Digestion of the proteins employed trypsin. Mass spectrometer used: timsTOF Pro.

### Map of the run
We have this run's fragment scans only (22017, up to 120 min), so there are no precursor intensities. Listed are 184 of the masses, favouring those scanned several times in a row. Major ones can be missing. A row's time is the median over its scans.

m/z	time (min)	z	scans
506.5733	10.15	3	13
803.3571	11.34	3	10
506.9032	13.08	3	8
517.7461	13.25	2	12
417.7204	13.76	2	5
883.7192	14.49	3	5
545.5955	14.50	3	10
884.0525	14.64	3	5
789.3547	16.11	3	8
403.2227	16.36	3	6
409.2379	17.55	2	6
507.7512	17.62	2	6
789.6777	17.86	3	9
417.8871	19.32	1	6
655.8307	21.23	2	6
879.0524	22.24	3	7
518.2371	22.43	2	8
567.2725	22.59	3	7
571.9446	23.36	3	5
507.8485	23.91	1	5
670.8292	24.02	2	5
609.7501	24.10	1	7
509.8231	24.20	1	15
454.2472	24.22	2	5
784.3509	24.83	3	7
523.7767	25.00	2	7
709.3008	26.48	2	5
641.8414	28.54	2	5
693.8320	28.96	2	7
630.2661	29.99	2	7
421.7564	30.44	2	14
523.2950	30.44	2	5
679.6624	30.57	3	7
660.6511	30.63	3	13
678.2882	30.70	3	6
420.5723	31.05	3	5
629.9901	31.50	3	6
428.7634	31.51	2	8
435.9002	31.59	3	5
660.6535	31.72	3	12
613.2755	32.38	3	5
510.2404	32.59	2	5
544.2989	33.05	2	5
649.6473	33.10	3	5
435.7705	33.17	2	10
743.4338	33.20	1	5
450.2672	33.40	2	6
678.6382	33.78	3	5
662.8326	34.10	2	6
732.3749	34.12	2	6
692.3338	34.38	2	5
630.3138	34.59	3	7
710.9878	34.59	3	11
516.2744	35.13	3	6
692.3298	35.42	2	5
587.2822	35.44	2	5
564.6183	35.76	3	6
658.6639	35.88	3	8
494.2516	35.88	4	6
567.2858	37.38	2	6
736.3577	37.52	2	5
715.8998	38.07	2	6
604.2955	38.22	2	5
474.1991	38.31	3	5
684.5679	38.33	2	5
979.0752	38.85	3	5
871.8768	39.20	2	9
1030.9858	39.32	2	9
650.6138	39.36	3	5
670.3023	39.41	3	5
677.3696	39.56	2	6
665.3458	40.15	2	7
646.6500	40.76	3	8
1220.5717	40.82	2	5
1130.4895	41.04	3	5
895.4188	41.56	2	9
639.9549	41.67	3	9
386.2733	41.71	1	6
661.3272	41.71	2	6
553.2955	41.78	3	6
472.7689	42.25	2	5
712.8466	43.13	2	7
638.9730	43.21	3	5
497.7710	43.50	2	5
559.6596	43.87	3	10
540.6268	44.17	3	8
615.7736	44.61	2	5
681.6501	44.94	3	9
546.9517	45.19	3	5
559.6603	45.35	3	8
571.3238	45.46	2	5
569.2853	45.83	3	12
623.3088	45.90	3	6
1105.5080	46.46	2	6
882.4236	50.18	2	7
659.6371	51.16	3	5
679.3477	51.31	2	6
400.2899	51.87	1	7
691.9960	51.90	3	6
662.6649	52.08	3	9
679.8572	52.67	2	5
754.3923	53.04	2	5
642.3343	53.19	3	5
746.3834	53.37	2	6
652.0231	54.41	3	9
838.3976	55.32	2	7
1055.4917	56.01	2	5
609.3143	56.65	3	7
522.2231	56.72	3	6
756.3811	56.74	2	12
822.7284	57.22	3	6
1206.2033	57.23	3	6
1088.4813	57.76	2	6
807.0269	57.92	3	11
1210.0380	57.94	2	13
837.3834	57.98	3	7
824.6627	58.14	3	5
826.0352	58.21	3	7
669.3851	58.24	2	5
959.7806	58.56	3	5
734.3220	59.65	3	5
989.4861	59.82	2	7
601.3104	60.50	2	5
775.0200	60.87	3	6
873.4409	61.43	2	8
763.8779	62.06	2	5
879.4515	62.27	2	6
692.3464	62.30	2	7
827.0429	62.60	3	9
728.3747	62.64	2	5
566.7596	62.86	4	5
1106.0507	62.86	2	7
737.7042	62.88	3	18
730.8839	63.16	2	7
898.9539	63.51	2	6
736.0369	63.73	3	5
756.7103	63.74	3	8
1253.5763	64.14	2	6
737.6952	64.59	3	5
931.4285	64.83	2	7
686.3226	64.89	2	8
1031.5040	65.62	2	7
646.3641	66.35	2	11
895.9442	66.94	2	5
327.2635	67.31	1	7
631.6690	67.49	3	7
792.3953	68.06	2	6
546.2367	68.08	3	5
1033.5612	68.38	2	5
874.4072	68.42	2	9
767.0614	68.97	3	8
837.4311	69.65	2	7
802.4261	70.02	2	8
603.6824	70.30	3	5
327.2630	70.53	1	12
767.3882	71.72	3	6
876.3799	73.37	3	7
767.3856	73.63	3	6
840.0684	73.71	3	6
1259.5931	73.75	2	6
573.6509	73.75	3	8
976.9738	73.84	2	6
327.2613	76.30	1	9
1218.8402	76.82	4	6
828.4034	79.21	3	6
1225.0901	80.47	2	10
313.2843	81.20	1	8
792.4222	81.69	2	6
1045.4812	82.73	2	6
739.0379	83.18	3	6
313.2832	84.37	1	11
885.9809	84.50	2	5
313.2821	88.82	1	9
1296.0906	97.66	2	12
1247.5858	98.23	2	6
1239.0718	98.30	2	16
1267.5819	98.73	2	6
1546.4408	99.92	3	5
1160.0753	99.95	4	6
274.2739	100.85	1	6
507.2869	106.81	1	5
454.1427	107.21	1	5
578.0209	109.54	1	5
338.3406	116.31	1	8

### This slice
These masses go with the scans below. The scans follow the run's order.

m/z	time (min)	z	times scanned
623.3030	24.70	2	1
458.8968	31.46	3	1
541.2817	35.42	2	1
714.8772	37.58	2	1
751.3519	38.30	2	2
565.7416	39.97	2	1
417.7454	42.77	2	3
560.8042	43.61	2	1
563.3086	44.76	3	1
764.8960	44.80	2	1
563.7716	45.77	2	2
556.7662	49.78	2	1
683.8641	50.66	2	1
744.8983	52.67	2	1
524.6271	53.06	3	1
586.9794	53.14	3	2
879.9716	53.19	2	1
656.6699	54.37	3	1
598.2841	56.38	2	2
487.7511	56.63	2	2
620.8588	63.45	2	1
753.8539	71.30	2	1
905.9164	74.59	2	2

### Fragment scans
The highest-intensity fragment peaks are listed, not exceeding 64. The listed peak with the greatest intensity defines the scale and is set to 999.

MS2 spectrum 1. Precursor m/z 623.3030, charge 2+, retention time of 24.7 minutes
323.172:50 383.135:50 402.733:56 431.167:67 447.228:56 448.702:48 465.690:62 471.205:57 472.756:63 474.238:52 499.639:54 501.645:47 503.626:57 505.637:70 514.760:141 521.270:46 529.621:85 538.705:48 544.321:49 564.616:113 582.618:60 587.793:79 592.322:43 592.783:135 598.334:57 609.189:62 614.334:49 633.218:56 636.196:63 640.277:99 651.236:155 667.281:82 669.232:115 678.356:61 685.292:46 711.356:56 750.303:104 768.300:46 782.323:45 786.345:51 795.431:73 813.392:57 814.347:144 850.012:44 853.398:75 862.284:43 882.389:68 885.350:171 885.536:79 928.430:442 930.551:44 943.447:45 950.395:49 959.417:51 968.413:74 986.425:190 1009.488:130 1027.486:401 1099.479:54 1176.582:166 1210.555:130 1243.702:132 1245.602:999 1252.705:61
Marked peaks: y10++ at 587.79, b6-H2O at 667.28, b6 at 685.29, a7 at 786.35, b7 at 814.35, y8 at 928.43, b9-H2O at 968.41, b9 at 986.43, y9-H2O at 1009.49, y9 at 1027.49
Peptide: AFVDHDEATLK
Match confidence: firm

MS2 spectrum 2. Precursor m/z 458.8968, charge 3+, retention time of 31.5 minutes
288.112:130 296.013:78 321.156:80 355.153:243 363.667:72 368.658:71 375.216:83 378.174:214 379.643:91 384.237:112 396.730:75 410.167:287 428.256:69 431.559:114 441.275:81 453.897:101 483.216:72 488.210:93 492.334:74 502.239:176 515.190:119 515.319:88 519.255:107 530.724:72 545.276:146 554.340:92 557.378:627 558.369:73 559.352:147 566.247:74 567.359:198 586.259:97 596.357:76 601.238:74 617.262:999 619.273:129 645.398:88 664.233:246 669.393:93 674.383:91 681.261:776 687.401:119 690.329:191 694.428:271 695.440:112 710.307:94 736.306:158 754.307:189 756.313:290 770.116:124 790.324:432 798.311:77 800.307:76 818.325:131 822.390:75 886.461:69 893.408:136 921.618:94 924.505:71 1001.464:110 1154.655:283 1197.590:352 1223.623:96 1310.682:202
Marked peaks: y4-NH3 at 441.28, b4-CH4SO at 502.24, int(FDDH) at 515.19, y5 at 557.38, b4 at 566.25, b5-NH3 at 664.23, b5 at 681.26, y6 at 694.43, b6-H2O at 800.31, b6 at 818.33, y8 at 924.51
Peptide: RM[Oxidation]FDDHVGILR
Match confidence: good

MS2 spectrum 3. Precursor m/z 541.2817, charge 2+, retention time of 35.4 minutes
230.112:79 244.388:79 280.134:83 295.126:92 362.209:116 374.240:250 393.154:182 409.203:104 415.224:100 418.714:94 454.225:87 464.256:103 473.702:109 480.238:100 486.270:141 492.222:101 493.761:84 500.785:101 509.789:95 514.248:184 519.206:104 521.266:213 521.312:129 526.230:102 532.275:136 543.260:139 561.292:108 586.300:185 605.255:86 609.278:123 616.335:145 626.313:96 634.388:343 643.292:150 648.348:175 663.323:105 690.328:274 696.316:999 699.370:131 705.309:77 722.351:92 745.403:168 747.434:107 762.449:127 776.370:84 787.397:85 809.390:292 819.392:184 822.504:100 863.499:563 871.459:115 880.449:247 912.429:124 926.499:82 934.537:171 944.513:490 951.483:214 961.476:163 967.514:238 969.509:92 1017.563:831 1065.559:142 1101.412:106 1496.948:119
Marked peaks: y3 at 374.24, y4 at 521.31, b5-H2O at 543.26, y5 at 634.39, b6-H2O at 690.33, y6 at 762.45, y7 at 863.50, y8 at 934.54
Peptide: M[Oxidation]ATQLFLNK
Match confidence: firm

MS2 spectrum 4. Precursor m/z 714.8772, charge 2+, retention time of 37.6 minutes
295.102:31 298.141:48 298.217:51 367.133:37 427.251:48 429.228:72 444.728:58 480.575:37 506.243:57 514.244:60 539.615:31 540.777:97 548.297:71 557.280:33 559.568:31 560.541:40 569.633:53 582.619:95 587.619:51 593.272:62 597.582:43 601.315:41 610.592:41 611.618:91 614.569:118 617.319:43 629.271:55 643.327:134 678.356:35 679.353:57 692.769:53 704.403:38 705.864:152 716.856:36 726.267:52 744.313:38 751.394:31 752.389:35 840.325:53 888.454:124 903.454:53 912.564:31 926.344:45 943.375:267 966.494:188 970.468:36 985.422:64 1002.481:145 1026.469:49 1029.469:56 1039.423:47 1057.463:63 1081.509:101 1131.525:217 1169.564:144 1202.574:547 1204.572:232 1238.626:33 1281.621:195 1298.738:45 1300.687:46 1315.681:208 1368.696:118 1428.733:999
Marked peaks: b3 at 298.22, int(NHD) at 367.13, b4 at 427.25, y8++ at 444.73, b9++ at 514.24, y10-H2O++ at 557.28, y11-NH3++ at 593.27, b6 at 678.36, precursor-H2O++ at 705.86, y7 at 751.39, y8 at 888.45, y9 at 1002.48, b10-NH3 at 1081.51, y10 at 1131.53, b11 at 1169.56, y11 at 1202.57, y12 at 1315.68, precursor at 1428.73
Peptide: IIAENHDFSAAIK
Match confidence: firm

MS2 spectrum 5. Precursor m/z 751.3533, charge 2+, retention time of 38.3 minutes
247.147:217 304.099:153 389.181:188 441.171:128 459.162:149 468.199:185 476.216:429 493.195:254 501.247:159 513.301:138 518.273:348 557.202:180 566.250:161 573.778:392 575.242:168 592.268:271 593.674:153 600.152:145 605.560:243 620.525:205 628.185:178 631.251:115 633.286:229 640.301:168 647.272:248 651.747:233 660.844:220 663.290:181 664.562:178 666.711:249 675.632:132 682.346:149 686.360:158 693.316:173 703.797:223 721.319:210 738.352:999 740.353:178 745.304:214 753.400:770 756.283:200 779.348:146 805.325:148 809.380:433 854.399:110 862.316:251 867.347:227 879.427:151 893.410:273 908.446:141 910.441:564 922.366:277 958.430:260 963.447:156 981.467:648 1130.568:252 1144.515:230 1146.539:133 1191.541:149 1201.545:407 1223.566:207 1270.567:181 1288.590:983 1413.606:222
Marked peaks: y4-NH3 at 501.25, y4 at 518.27, b6-NH3 at 575.24, b6 at 592.27, b7 at 693.32, y6-NH3 at 721.32, y6 at 738.35, y7 at 809.38, y8-NH3 at 893.41, y8 at 910.44, y9-H2O at 963.45, y9 at 981.47, y10 at 1144.52, y11 at 1201.55, y12-H2O at 1270.57, y12 at 1288.59
Peptide: VNSGYATAGYWQGK
Match confidence: firm

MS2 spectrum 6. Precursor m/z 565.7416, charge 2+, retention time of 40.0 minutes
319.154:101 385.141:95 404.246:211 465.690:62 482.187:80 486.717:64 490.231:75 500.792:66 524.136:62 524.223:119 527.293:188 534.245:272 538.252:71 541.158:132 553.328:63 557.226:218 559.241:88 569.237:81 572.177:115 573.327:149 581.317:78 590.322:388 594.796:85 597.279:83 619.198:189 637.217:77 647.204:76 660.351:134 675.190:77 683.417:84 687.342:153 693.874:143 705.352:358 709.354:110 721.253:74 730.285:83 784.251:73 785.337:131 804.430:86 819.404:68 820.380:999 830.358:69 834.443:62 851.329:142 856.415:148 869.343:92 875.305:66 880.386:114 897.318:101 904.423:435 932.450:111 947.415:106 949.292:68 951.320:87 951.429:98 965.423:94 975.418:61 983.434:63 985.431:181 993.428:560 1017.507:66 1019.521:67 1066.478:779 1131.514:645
Marked peaks: y4 at 404.25, b4 at 541.16, precursor-NH3++ at 557.23, y5 at 590.32, y6-H2O at 687.34, y6 at 705.35, b6 at 784.25, y7 at 820.38, y8-H2O at 965.42, y8 at 983.43
Peptide: M[Oxidation]YDDWGLSK
Match confidence: firm

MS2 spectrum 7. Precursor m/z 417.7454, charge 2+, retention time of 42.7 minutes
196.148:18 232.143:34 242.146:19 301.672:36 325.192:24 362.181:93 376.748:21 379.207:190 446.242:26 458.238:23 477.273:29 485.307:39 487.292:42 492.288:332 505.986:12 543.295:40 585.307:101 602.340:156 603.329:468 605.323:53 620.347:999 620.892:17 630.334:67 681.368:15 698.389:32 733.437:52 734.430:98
Marked peaks: y2 at 232.14, b3-H2O at 325.19, y3-NH3 at 362.18, y3 at 379.21, y4 at 492.29, y5-NH3 at 603.33, y5 at 620.35, y6 at 733.44
Peptide: TIQLFGR
Match confidence: firm

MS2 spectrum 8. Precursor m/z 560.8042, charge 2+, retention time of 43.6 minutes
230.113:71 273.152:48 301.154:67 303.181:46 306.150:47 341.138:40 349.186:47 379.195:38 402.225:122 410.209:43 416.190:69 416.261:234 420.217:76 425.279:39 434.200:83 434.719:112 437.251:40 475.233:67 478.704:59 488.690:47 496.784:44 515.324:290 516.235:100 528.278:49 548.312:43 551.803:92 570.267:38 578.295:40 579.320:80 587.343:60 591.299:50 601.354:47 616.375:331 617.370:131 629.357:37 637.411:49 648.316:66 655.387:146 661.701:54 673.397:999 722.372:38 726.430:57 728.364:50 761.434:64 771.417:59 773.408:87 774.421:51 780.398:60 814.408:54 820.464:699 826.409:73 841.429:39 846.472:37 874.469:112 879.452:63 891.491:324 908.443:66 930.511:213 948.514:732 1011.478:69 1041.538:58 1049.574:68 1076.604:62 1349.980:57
Marked peaks: b3 at 230.11, b4 at 301.15, y3 at 303.18, y8-NH3++ at 402.23, y4 at 416.26, y9-H2O++ at 437.25, y5 at 515.32, precursor-H2O++ at 551.80, y6 at 616.38, y7-H2O at 655.39, y7 at 673.40, y8 at 820.46, y9-NH3 at 874.47, y9 at 891.49, y10-H2O at 930.51, y10 at 948.51, y11 at 1049.57
Peptide: ATGAFGTVLAGR
Match confidence: firm

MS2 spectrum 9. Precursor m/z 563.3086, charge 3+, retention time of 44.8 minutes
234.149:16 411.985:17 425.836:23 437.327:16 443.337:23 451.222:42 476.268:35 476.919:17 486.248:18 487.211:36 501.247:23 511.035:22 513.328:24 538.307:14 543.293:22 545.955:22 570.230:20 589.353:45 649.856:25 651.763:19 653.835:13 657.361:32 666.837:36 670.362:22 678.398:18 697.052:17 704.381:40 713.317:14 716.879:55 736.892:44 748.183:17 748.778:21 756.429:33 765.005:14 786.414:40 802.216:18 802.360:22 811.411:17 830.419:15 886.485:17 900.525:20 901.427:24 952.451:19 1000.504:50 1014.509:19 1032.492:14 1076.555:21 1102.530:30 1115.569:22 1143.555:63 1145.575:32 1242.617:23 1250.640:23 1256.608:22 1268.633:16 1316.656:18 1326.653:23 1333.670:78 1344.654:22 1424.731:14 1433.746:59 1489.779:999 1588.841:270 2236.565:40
Marked peaks: y2 at 234.15, y4 at 476.27, y5 at 589.35, y6 at 704.38, y13++ at 716.88, y14-NH3++ at 736.89, b8 at 756.43, y15-NH3++ at 786.41, y10 at 1076.56, y12-NH3 at 1316.66, y12 at 1333.67, y14 at 1489.78, y15 at 1588.84
Peptide: VVGVTRGSVEDLELSK
Match confidence: firm

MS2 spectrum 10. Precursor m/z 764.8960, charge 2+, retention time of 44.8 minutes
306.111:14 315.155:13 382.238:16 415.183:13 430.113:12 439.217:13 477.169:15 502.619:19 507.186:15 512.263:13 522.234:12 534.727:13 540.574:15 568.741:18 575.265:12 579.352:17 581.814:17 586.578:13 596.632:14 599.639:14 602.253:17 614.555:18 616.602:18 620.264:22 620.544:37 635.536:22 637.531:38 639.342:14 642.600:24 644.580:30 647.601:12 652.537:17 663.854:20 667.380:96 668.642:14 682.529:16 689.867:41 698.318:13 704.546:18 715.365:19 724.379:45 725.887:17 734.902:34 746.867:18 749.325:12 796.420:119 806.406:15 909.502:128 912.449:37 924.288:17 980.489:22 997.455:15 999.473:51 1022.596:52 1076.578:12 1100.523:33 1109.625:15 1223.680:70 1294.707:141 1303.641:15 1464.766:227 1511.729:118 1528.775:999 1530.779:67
Marked peaks: b3 at 306.11, b5 at 507.19, b6-H2O at 602.25, b6 at 620.26, y11-NH3++ at 639.34, y5 at 667.38, y6 at 796.42, y7 at 909.50, b9 at 999.47, y8 at 1022.60, y9 at 1109.63, y10 at 1223.68, y11 at 1294.71, precursor at 1528.78
Peptide: SM[Oxidation]ANSLIEHELIR
Match confidence: firm

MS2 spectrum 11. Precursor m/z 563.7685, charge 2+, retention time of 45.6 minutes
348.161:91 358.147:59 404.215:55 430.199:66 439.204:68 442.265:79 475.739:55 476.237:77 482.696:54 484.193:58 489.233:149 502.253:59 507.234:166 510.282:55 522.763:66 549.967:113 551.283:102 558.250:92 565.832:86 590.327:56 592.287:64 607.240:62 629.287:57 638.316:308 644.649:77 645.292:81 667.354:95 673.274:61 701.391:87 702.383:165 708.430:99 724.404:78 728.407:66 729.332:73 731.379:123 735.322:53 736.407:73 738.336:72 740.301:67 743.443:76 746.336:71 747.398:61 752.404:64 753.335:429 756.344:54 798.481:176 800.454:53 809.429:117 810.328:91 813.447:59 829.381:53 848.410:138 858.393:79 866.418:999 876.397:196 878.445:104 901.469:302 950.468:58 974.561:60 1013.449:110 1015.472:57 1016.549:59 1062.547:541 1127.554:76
Marked peaks: y4 at 404.22, b4 at 489.23, y9++ at 507.23, y5 at 551.28, b5-H2O at 558.25, y6 at 638.32, y7-H2O at 735.32, y7 at 753.34, y8-H2O at 848.41, y8 at 866.42, y9 at 1013.45
Peptide: LM[Oxidation]LDSFAEGK
Match confidence: firm

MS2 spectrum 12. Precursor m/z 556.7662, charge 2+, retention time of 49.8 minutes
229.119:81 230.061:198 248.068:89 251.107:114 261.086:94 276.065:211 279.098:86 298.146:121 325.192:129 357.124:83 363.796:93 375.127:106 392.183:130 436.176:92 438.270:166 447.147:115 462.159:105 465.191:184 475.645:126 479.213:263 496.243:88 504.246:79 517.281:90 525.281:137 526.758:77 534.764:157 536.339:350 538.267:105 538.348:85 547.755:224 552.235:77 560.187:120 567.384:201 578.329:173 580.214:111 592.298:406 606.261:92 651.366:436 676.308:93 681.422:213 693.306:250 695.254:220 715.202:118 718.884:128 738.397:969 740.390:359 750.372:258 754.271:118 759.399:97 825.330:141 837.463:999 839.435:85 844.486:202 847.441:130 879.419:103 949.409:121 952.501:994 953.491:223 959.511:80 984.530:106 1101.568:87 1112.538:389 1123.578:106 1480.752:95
Marked peaks: a2 at 248.07, b2 at 276.07, b3-H2O at 357.12, b3 at 375.13, b4 at 462.16, int(VSDY) at 465.19, int(SDYL) at 479.21, y4 at 536.34, precursor-H2O++ at 547.76, y5 at 651.37, y6 at 738.40, y7 at 837.46, y8 at 952.50
Peptide: C[Carbamidomethyl]DVSDYLIK
Match confidence: firm

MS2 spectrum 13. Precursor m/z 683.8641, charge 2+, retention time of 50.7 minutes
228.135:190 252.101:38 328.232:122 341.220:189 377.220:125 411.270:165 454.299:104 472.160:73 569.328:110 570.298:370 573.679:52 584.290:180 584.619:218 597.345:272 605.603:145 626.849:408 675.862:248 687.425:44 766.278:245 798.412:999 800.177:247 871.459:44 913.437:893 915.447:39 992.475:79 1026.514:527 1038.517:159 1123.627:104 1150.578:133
Marked peaks: b2 at 228.14, b3 at 341.22, b4 at 454.30, b5 at 569.33, y10++ at 570.30, y5 at 584.29, y11++ at 626.85, y7 at 798.41, y8 at 913.44, y9 at 1026.51
Peptide: NLLIDITGNTHR
Match confidence: firm

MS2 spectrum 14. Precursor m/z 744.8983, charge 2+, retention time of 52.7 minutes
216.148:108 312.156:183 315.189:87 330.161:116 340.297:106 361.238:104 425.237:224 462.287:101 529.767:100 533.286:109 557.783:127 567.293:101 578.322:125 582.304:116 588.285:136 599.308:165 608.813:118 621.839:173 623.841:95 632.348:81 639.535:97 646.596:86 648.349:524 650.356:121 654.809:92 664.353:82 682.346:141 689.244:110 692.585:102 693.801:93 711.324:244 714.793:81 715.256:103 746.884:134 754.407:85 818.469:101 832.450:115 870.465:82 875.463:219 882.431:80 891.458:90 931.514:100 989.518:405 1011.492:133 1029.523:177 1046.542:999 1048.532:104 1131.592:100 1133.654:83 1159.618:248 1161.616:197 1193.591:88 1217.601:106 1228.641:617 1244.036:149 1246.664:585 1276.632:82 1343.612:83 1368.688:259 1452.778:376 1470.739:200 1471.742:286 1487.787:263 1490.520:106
Marked peaks: b3-H2O at 312.16, b3 at 330.16, y3 at 361.24, b4-H2O at 425.24, y4 at 462.29, y13++ at 623.84, y6 at 648.35, b8-NH3 at 711.32, y8 at 818.47, y9 at 875.46, y10 at 989.52, y11-NH3 at 1029.52, y11 at 1046.54, y12 at 1159.62, y13-H2O at 1228.64, y13 at 1246.66
Peptide: EISIGNGGIGETTLK
Match confidence: firm

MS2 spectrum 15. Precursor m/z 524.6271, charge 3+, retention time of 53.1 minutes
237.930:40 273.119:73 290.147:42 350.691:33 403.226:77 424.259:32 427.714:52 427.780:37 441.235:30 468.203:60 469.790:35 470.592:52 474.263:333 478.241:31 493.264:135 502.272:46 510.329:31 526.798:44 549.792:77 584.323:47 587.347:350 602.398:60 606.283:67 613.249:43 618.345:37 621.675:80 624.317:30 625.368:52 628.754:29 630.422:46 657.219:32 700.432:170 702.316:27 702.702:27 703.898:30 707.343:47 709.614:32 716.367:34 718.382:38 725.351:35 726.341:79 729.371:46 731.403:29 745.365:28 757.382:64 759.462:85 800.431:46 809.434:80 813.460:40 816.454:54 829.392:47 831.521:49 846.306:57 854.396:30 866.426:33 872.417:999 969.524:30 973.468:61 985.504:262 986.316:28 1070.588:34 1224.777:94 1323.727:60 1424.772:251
Marked peaks: y2-NH3 at 273.12, y2 at 290.15, b6++ at 350.69, y3 at 403.23, b8-H2O++ at 427.71, int(PPTGD) at 468.20, y4 at 474.26, b9++ at 493.26, b4 at 502.27, b10++ at 549.79, y11++ at 584.32, y5 at 587.35, y6 at 700.43, y13-H2O++ at 703.90, b7 at 757.38, b8-H2O at 854.40, b8 at 872.42, b9 at 985.50, y10 at 1070.59, y12 at 1323.73, y13 at 1424.77
Peptide: FTRPPTGDILAIDR
Match confidence: firm

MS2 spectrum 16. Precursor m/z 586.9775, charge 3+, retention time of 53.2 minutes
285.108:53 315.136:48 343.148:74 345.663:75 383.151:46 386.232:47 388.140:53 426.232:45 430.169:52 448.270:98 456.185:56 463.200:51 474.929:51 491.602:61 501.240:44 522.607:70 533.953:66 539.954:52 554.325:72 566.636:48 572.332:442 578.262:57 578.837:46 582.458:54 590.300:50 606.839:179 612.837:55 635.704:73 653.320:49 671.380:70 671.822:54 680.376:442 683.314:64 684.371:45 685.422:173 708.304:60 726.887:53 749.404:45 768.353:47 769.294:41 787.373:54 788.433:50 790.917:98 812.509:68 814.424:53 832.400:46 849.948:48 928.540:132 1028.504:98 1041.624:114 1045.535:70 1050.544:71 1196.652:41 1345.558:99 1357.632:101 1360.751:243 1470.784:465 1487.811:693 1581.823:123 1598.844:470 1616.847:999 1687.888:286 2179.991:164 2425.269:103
Marked peaks: b4-NH3 at 383.15, int(LPNT) at 426.23, y5-H2O at 554.33, y5 at 572.33, y11++ at 606.84, y12-H2O++ at 671.38, y12++ at 680.38, y6 at 685.42, y8 at 928.54, y9 at 1041.62, y13-NH3 at 1470.78, y13 at 1487.81, y14-H2O at 1598.84, y14 at 1616.85, y15 at 1687.89
Peptide: AAEQFGNIDKLPNTLK
Match confidence: firm

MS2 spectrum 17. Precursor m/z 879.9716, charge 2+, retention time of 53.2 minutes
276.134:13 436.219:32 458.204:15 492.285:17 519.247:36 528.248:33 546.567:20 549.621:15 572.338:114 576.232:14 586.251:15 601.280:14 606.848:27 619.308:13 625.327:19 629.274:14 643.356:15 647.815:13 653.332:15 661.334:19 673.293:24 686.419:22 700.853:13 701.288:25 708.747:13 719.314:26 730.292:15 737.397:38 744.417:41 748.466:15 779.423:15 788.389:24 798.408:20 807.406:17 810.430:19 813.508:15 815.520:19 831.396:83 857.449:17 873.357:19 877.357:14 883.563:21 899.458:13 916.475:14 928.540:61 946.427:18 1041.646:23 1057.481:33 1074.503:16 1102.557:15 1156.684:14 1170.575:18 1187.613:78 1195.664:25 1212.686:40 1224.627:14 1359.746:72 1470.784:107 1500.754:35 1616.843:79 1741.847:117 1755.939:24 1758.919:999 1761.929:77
Same neutral mass as scan 16, in a different charge state and at about the same time. The peaks in common include that scan's y5, y8, y9, y11++ and y14.
Marked peaks: y5 at 572.34, b6-H2O at 586.25, y11++ at 606.85, b7-NH3 at 701.29, y13++ at 744.42, b15-NH3++ at 798.41, y7 at 813.51, b8 at 831.40, y8 at 928.54, b9 at 946.43, y9 at 1041.65, b10-NH3 at 1057.48, b10 at 1074.50, b11-NH3 at 1170.58, b11 at 1187.61, y11-NH3 at 1195.66, y11 at 1212.69, y12 at 1359.75, y13-NH3 at 1470.78, y14 at 1616.84, precursor at 1758.92
Peptide: AAEQFGNIDKLPNTLK
Match confidence: firm

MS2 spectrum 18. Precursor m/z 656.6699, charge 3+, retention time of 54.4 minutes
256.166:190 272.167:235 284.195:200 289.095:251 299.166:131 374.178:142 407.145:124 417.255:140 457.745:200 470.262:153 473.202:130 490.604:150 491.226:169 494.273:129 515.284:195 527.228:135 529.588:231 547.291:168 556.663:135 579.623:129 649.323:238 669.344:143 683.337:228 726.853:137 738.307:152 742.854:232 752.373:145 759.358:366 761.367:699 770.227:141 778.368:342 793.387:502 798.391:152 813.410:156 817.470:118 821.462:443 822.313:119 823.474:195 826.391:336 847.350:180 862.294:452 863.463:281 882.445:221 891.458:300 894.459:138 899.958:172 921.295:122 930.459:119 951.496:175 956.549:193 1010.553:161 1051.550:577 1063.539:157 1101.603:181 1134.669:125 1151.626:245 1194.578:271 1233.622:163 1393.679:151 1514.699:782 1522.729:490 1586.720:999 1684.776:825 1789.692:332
Marked peaks: b3 at 284.20, y3 at 417.26, y4-NH3 at 547.29, y11++ at 649.32, y7 at 821.46, y9 at 1051.55, y12-CH4SO at 1393.68, y13 at 1514.70
Peptide: LGLVAGC[Carbamidomethyl]M[Oxidation]VTEGTVFRNK
Match confidence: good

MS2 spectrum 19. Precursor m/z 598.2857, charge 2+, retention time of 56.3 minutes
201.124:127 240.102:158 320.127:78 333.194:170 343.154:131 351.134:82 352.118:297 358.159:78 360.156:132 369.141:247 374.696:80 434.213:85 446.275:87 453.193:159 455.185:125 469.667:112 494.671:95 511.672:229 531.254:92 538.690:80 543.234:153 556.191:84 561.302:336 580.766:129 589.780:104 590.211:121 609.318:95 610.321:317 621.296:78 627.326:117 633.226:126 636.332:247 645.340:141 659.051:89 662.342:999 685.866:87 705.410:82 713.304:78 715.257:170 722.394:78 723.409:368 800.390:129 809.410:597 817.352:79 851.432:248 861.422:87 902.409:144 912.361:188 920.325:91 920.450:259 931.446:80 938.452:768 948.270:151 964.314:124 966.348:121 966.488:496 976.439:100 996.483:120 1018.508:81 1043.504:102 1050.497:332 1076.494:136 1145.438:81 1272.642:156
Marked peaks: b2-H2O at 240.10, y2 at 333.19, b3-H2O at 369.14, y3 at 446.28, y4 at 561.30, precursor-NH3++ at 589.78, y5 at 662.34, y6 at 809.41, y7-H2O at 920.45, y7 at 938.45
Peptide: EQEFTDIWK
Match confidence: firm

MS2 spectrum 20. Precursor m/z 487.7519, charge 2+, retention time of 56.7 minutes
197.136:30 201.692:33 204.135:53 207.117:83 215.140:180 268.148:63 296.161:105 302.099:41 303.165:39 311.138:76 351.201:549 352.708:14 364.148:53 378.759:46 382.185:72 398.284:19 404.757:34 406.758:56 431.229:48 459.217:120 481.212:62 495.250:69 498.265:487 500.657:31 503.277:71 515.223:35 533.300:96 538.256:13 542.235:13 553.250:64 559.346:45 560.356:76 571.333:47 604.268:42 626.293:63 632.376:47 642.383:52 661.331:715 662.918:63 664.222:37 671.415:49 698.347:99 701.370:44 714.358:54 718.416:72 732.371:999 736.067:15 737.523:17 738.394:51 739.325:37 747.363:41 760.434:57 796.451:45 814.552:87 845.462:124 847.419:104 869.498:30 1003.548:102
Marked peaks: y2 at 204.14, a2 at 215.14, b3-H2O at 296.16, int(YF) at 311.14, y3 at 351.20, b4-H2O at 459.22, y4 at 498.27, y5 at 661.33, y6 at 732.37, y7 at 845.46
Peptide: EIAYFFGK
Match confidence: firm

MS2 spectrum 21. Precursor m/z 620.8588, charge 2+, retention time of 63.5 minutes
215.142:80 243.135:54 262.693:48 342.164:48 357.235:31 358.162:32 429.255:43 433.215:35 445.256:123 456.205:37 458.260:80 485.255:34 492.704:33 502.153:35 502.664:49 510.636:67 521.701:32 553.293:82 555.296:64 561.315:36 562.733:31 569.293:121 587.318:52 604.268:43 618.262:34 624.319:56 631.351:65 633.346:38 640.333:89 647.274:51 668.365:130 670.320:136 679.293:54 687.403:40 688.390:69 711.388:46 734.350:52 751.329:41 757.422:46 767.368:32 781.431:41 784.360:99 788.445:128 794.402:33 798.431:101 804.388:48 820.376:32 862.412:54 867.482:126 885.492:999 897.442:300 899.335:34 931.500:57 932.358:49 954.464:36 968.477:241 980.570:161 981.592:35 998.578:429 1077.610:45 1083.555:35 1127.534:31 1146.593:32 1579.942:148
Marked peaks: a2 at 215.14, b2 at 243.14, y6 at 687.40, y7 at 788.45, y8-H2O at 867.48, y8 at 885.49, y9-H2O at 980.57, y9 at 998.58
Peptide: ELLPTLEQVAK
Match confidence: good

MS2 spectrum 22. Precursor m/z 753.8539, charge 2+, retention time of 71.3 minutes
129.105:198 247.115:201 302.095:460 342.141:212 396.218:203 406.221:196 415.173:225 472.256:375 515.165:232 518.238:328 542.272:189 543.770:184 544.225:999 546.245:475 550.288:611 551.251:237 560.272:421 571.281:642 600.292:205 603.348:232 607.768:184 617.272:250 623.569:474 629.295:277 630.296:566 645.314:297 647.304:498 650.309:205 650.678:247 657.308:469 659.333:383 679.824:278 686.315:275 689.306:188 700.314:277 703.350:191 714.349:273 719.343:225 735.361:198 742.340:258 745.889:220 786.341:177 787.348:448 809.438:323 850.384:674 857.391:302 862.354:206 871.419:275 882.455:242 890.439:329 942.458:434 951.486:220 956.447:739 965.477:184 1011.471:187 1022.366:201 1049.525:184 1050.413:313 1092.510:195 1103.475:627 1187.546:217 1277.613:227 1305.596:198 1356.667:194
Marked peaks: b3 at 302.10, b4 at 415.17, b5 at 544.23, y5 at 551.25, y6 at 650.31, b6 at 657.31, y7-H2O at 703.35, b7 at 786.34, y8 at 850.38, b8 at 857.39, b9 at 956.45, y10 at 1092.51, b10 at 1103.48
Peptide: DADIEIEAVM[Oxidation]VTAN
Match confidence: firm

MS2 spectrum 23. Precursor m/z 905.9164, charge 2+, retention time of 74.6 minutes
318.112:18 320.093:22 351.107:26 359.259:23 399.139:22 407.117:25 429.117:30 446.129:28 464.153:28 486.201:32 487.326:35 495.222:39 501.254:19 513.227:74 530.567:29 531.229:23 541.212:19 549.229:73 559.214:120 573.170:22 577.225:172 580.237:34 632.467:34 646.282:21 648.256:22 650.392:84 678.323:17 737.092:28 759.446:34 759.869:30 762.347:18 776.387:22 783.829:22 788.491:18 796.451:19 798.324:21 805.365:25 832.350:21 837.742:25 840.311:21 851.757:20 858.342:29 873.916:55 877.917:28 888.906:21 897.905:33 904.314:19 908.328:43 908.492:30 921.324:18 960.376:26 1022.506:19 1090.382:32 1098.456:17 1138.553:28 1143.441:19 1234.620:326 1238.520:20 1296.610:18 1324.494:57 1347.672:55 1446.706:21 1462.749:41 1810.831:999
Marked peaks: int(GM[Oxidation]D) at 320.09, y3 at 359.26, b5-H2O at 446.13, b5 at 464.15, y4 at 487.33, b6-H2O at 559.21, b6 at 577.23, y5 at 650.39, b11-H2O at 1143.44, y10 at 1234.62, b12 at 1324.49, y11 at 1347.67, y12 at 1462.75, precursor at 1810.83
Peptide: GSGM[Oxidation]DLPDDWAYQIVK
Match confidence: good

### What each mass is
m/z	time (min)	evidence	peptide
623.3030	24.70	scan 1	AFVDHDEATLK
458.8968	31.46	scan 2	RM[Oxidation]FDDHVGILR
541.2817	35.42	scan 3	M[Oxidation]ATQLFLNK
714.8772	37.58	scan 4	IIAENHDFSAAIK
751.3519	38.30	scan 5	VNSGYATAGYWQGK
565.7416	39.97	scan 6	M[Oxidation]YDDWGLSK
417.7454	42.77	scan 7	TIQLFGR
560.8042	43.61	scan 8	ATGAFGTVLAGR
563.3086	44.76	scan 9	VVGVTRGSVEDLELSK
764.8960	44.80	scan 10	SM[Oxidation]ANSLIEHELIR
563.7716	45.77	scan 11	LM[Oxidation]LDSFAEGK
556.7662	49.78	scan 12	C[Carbamidomethyl]DVSDYLIK
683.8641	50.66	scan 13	NLLIDITGNTHR
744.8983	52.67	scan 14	EISIGNGGIGETTLK
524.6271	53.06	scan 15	FTRPPTGDILAIDR
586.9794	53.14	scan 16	AAEQFGNIDKLPNTLK
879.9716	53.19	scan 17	AAEQFGNIDKLPNTLK
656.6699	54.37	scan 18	LGLVAGC[Carbamidomethyl]M[Oxidation]VTEGTVFRNK
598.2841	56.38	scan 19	EQEFTDIWK
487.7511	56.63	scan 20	EIAYFFGK
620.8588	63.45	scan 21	ELLPTLEQVAK
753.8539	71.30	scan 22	DADIEIEAVM[Oxidation]VTAN
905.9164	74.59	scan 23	GSGM[Oxidation]DLPDDWAYQIVK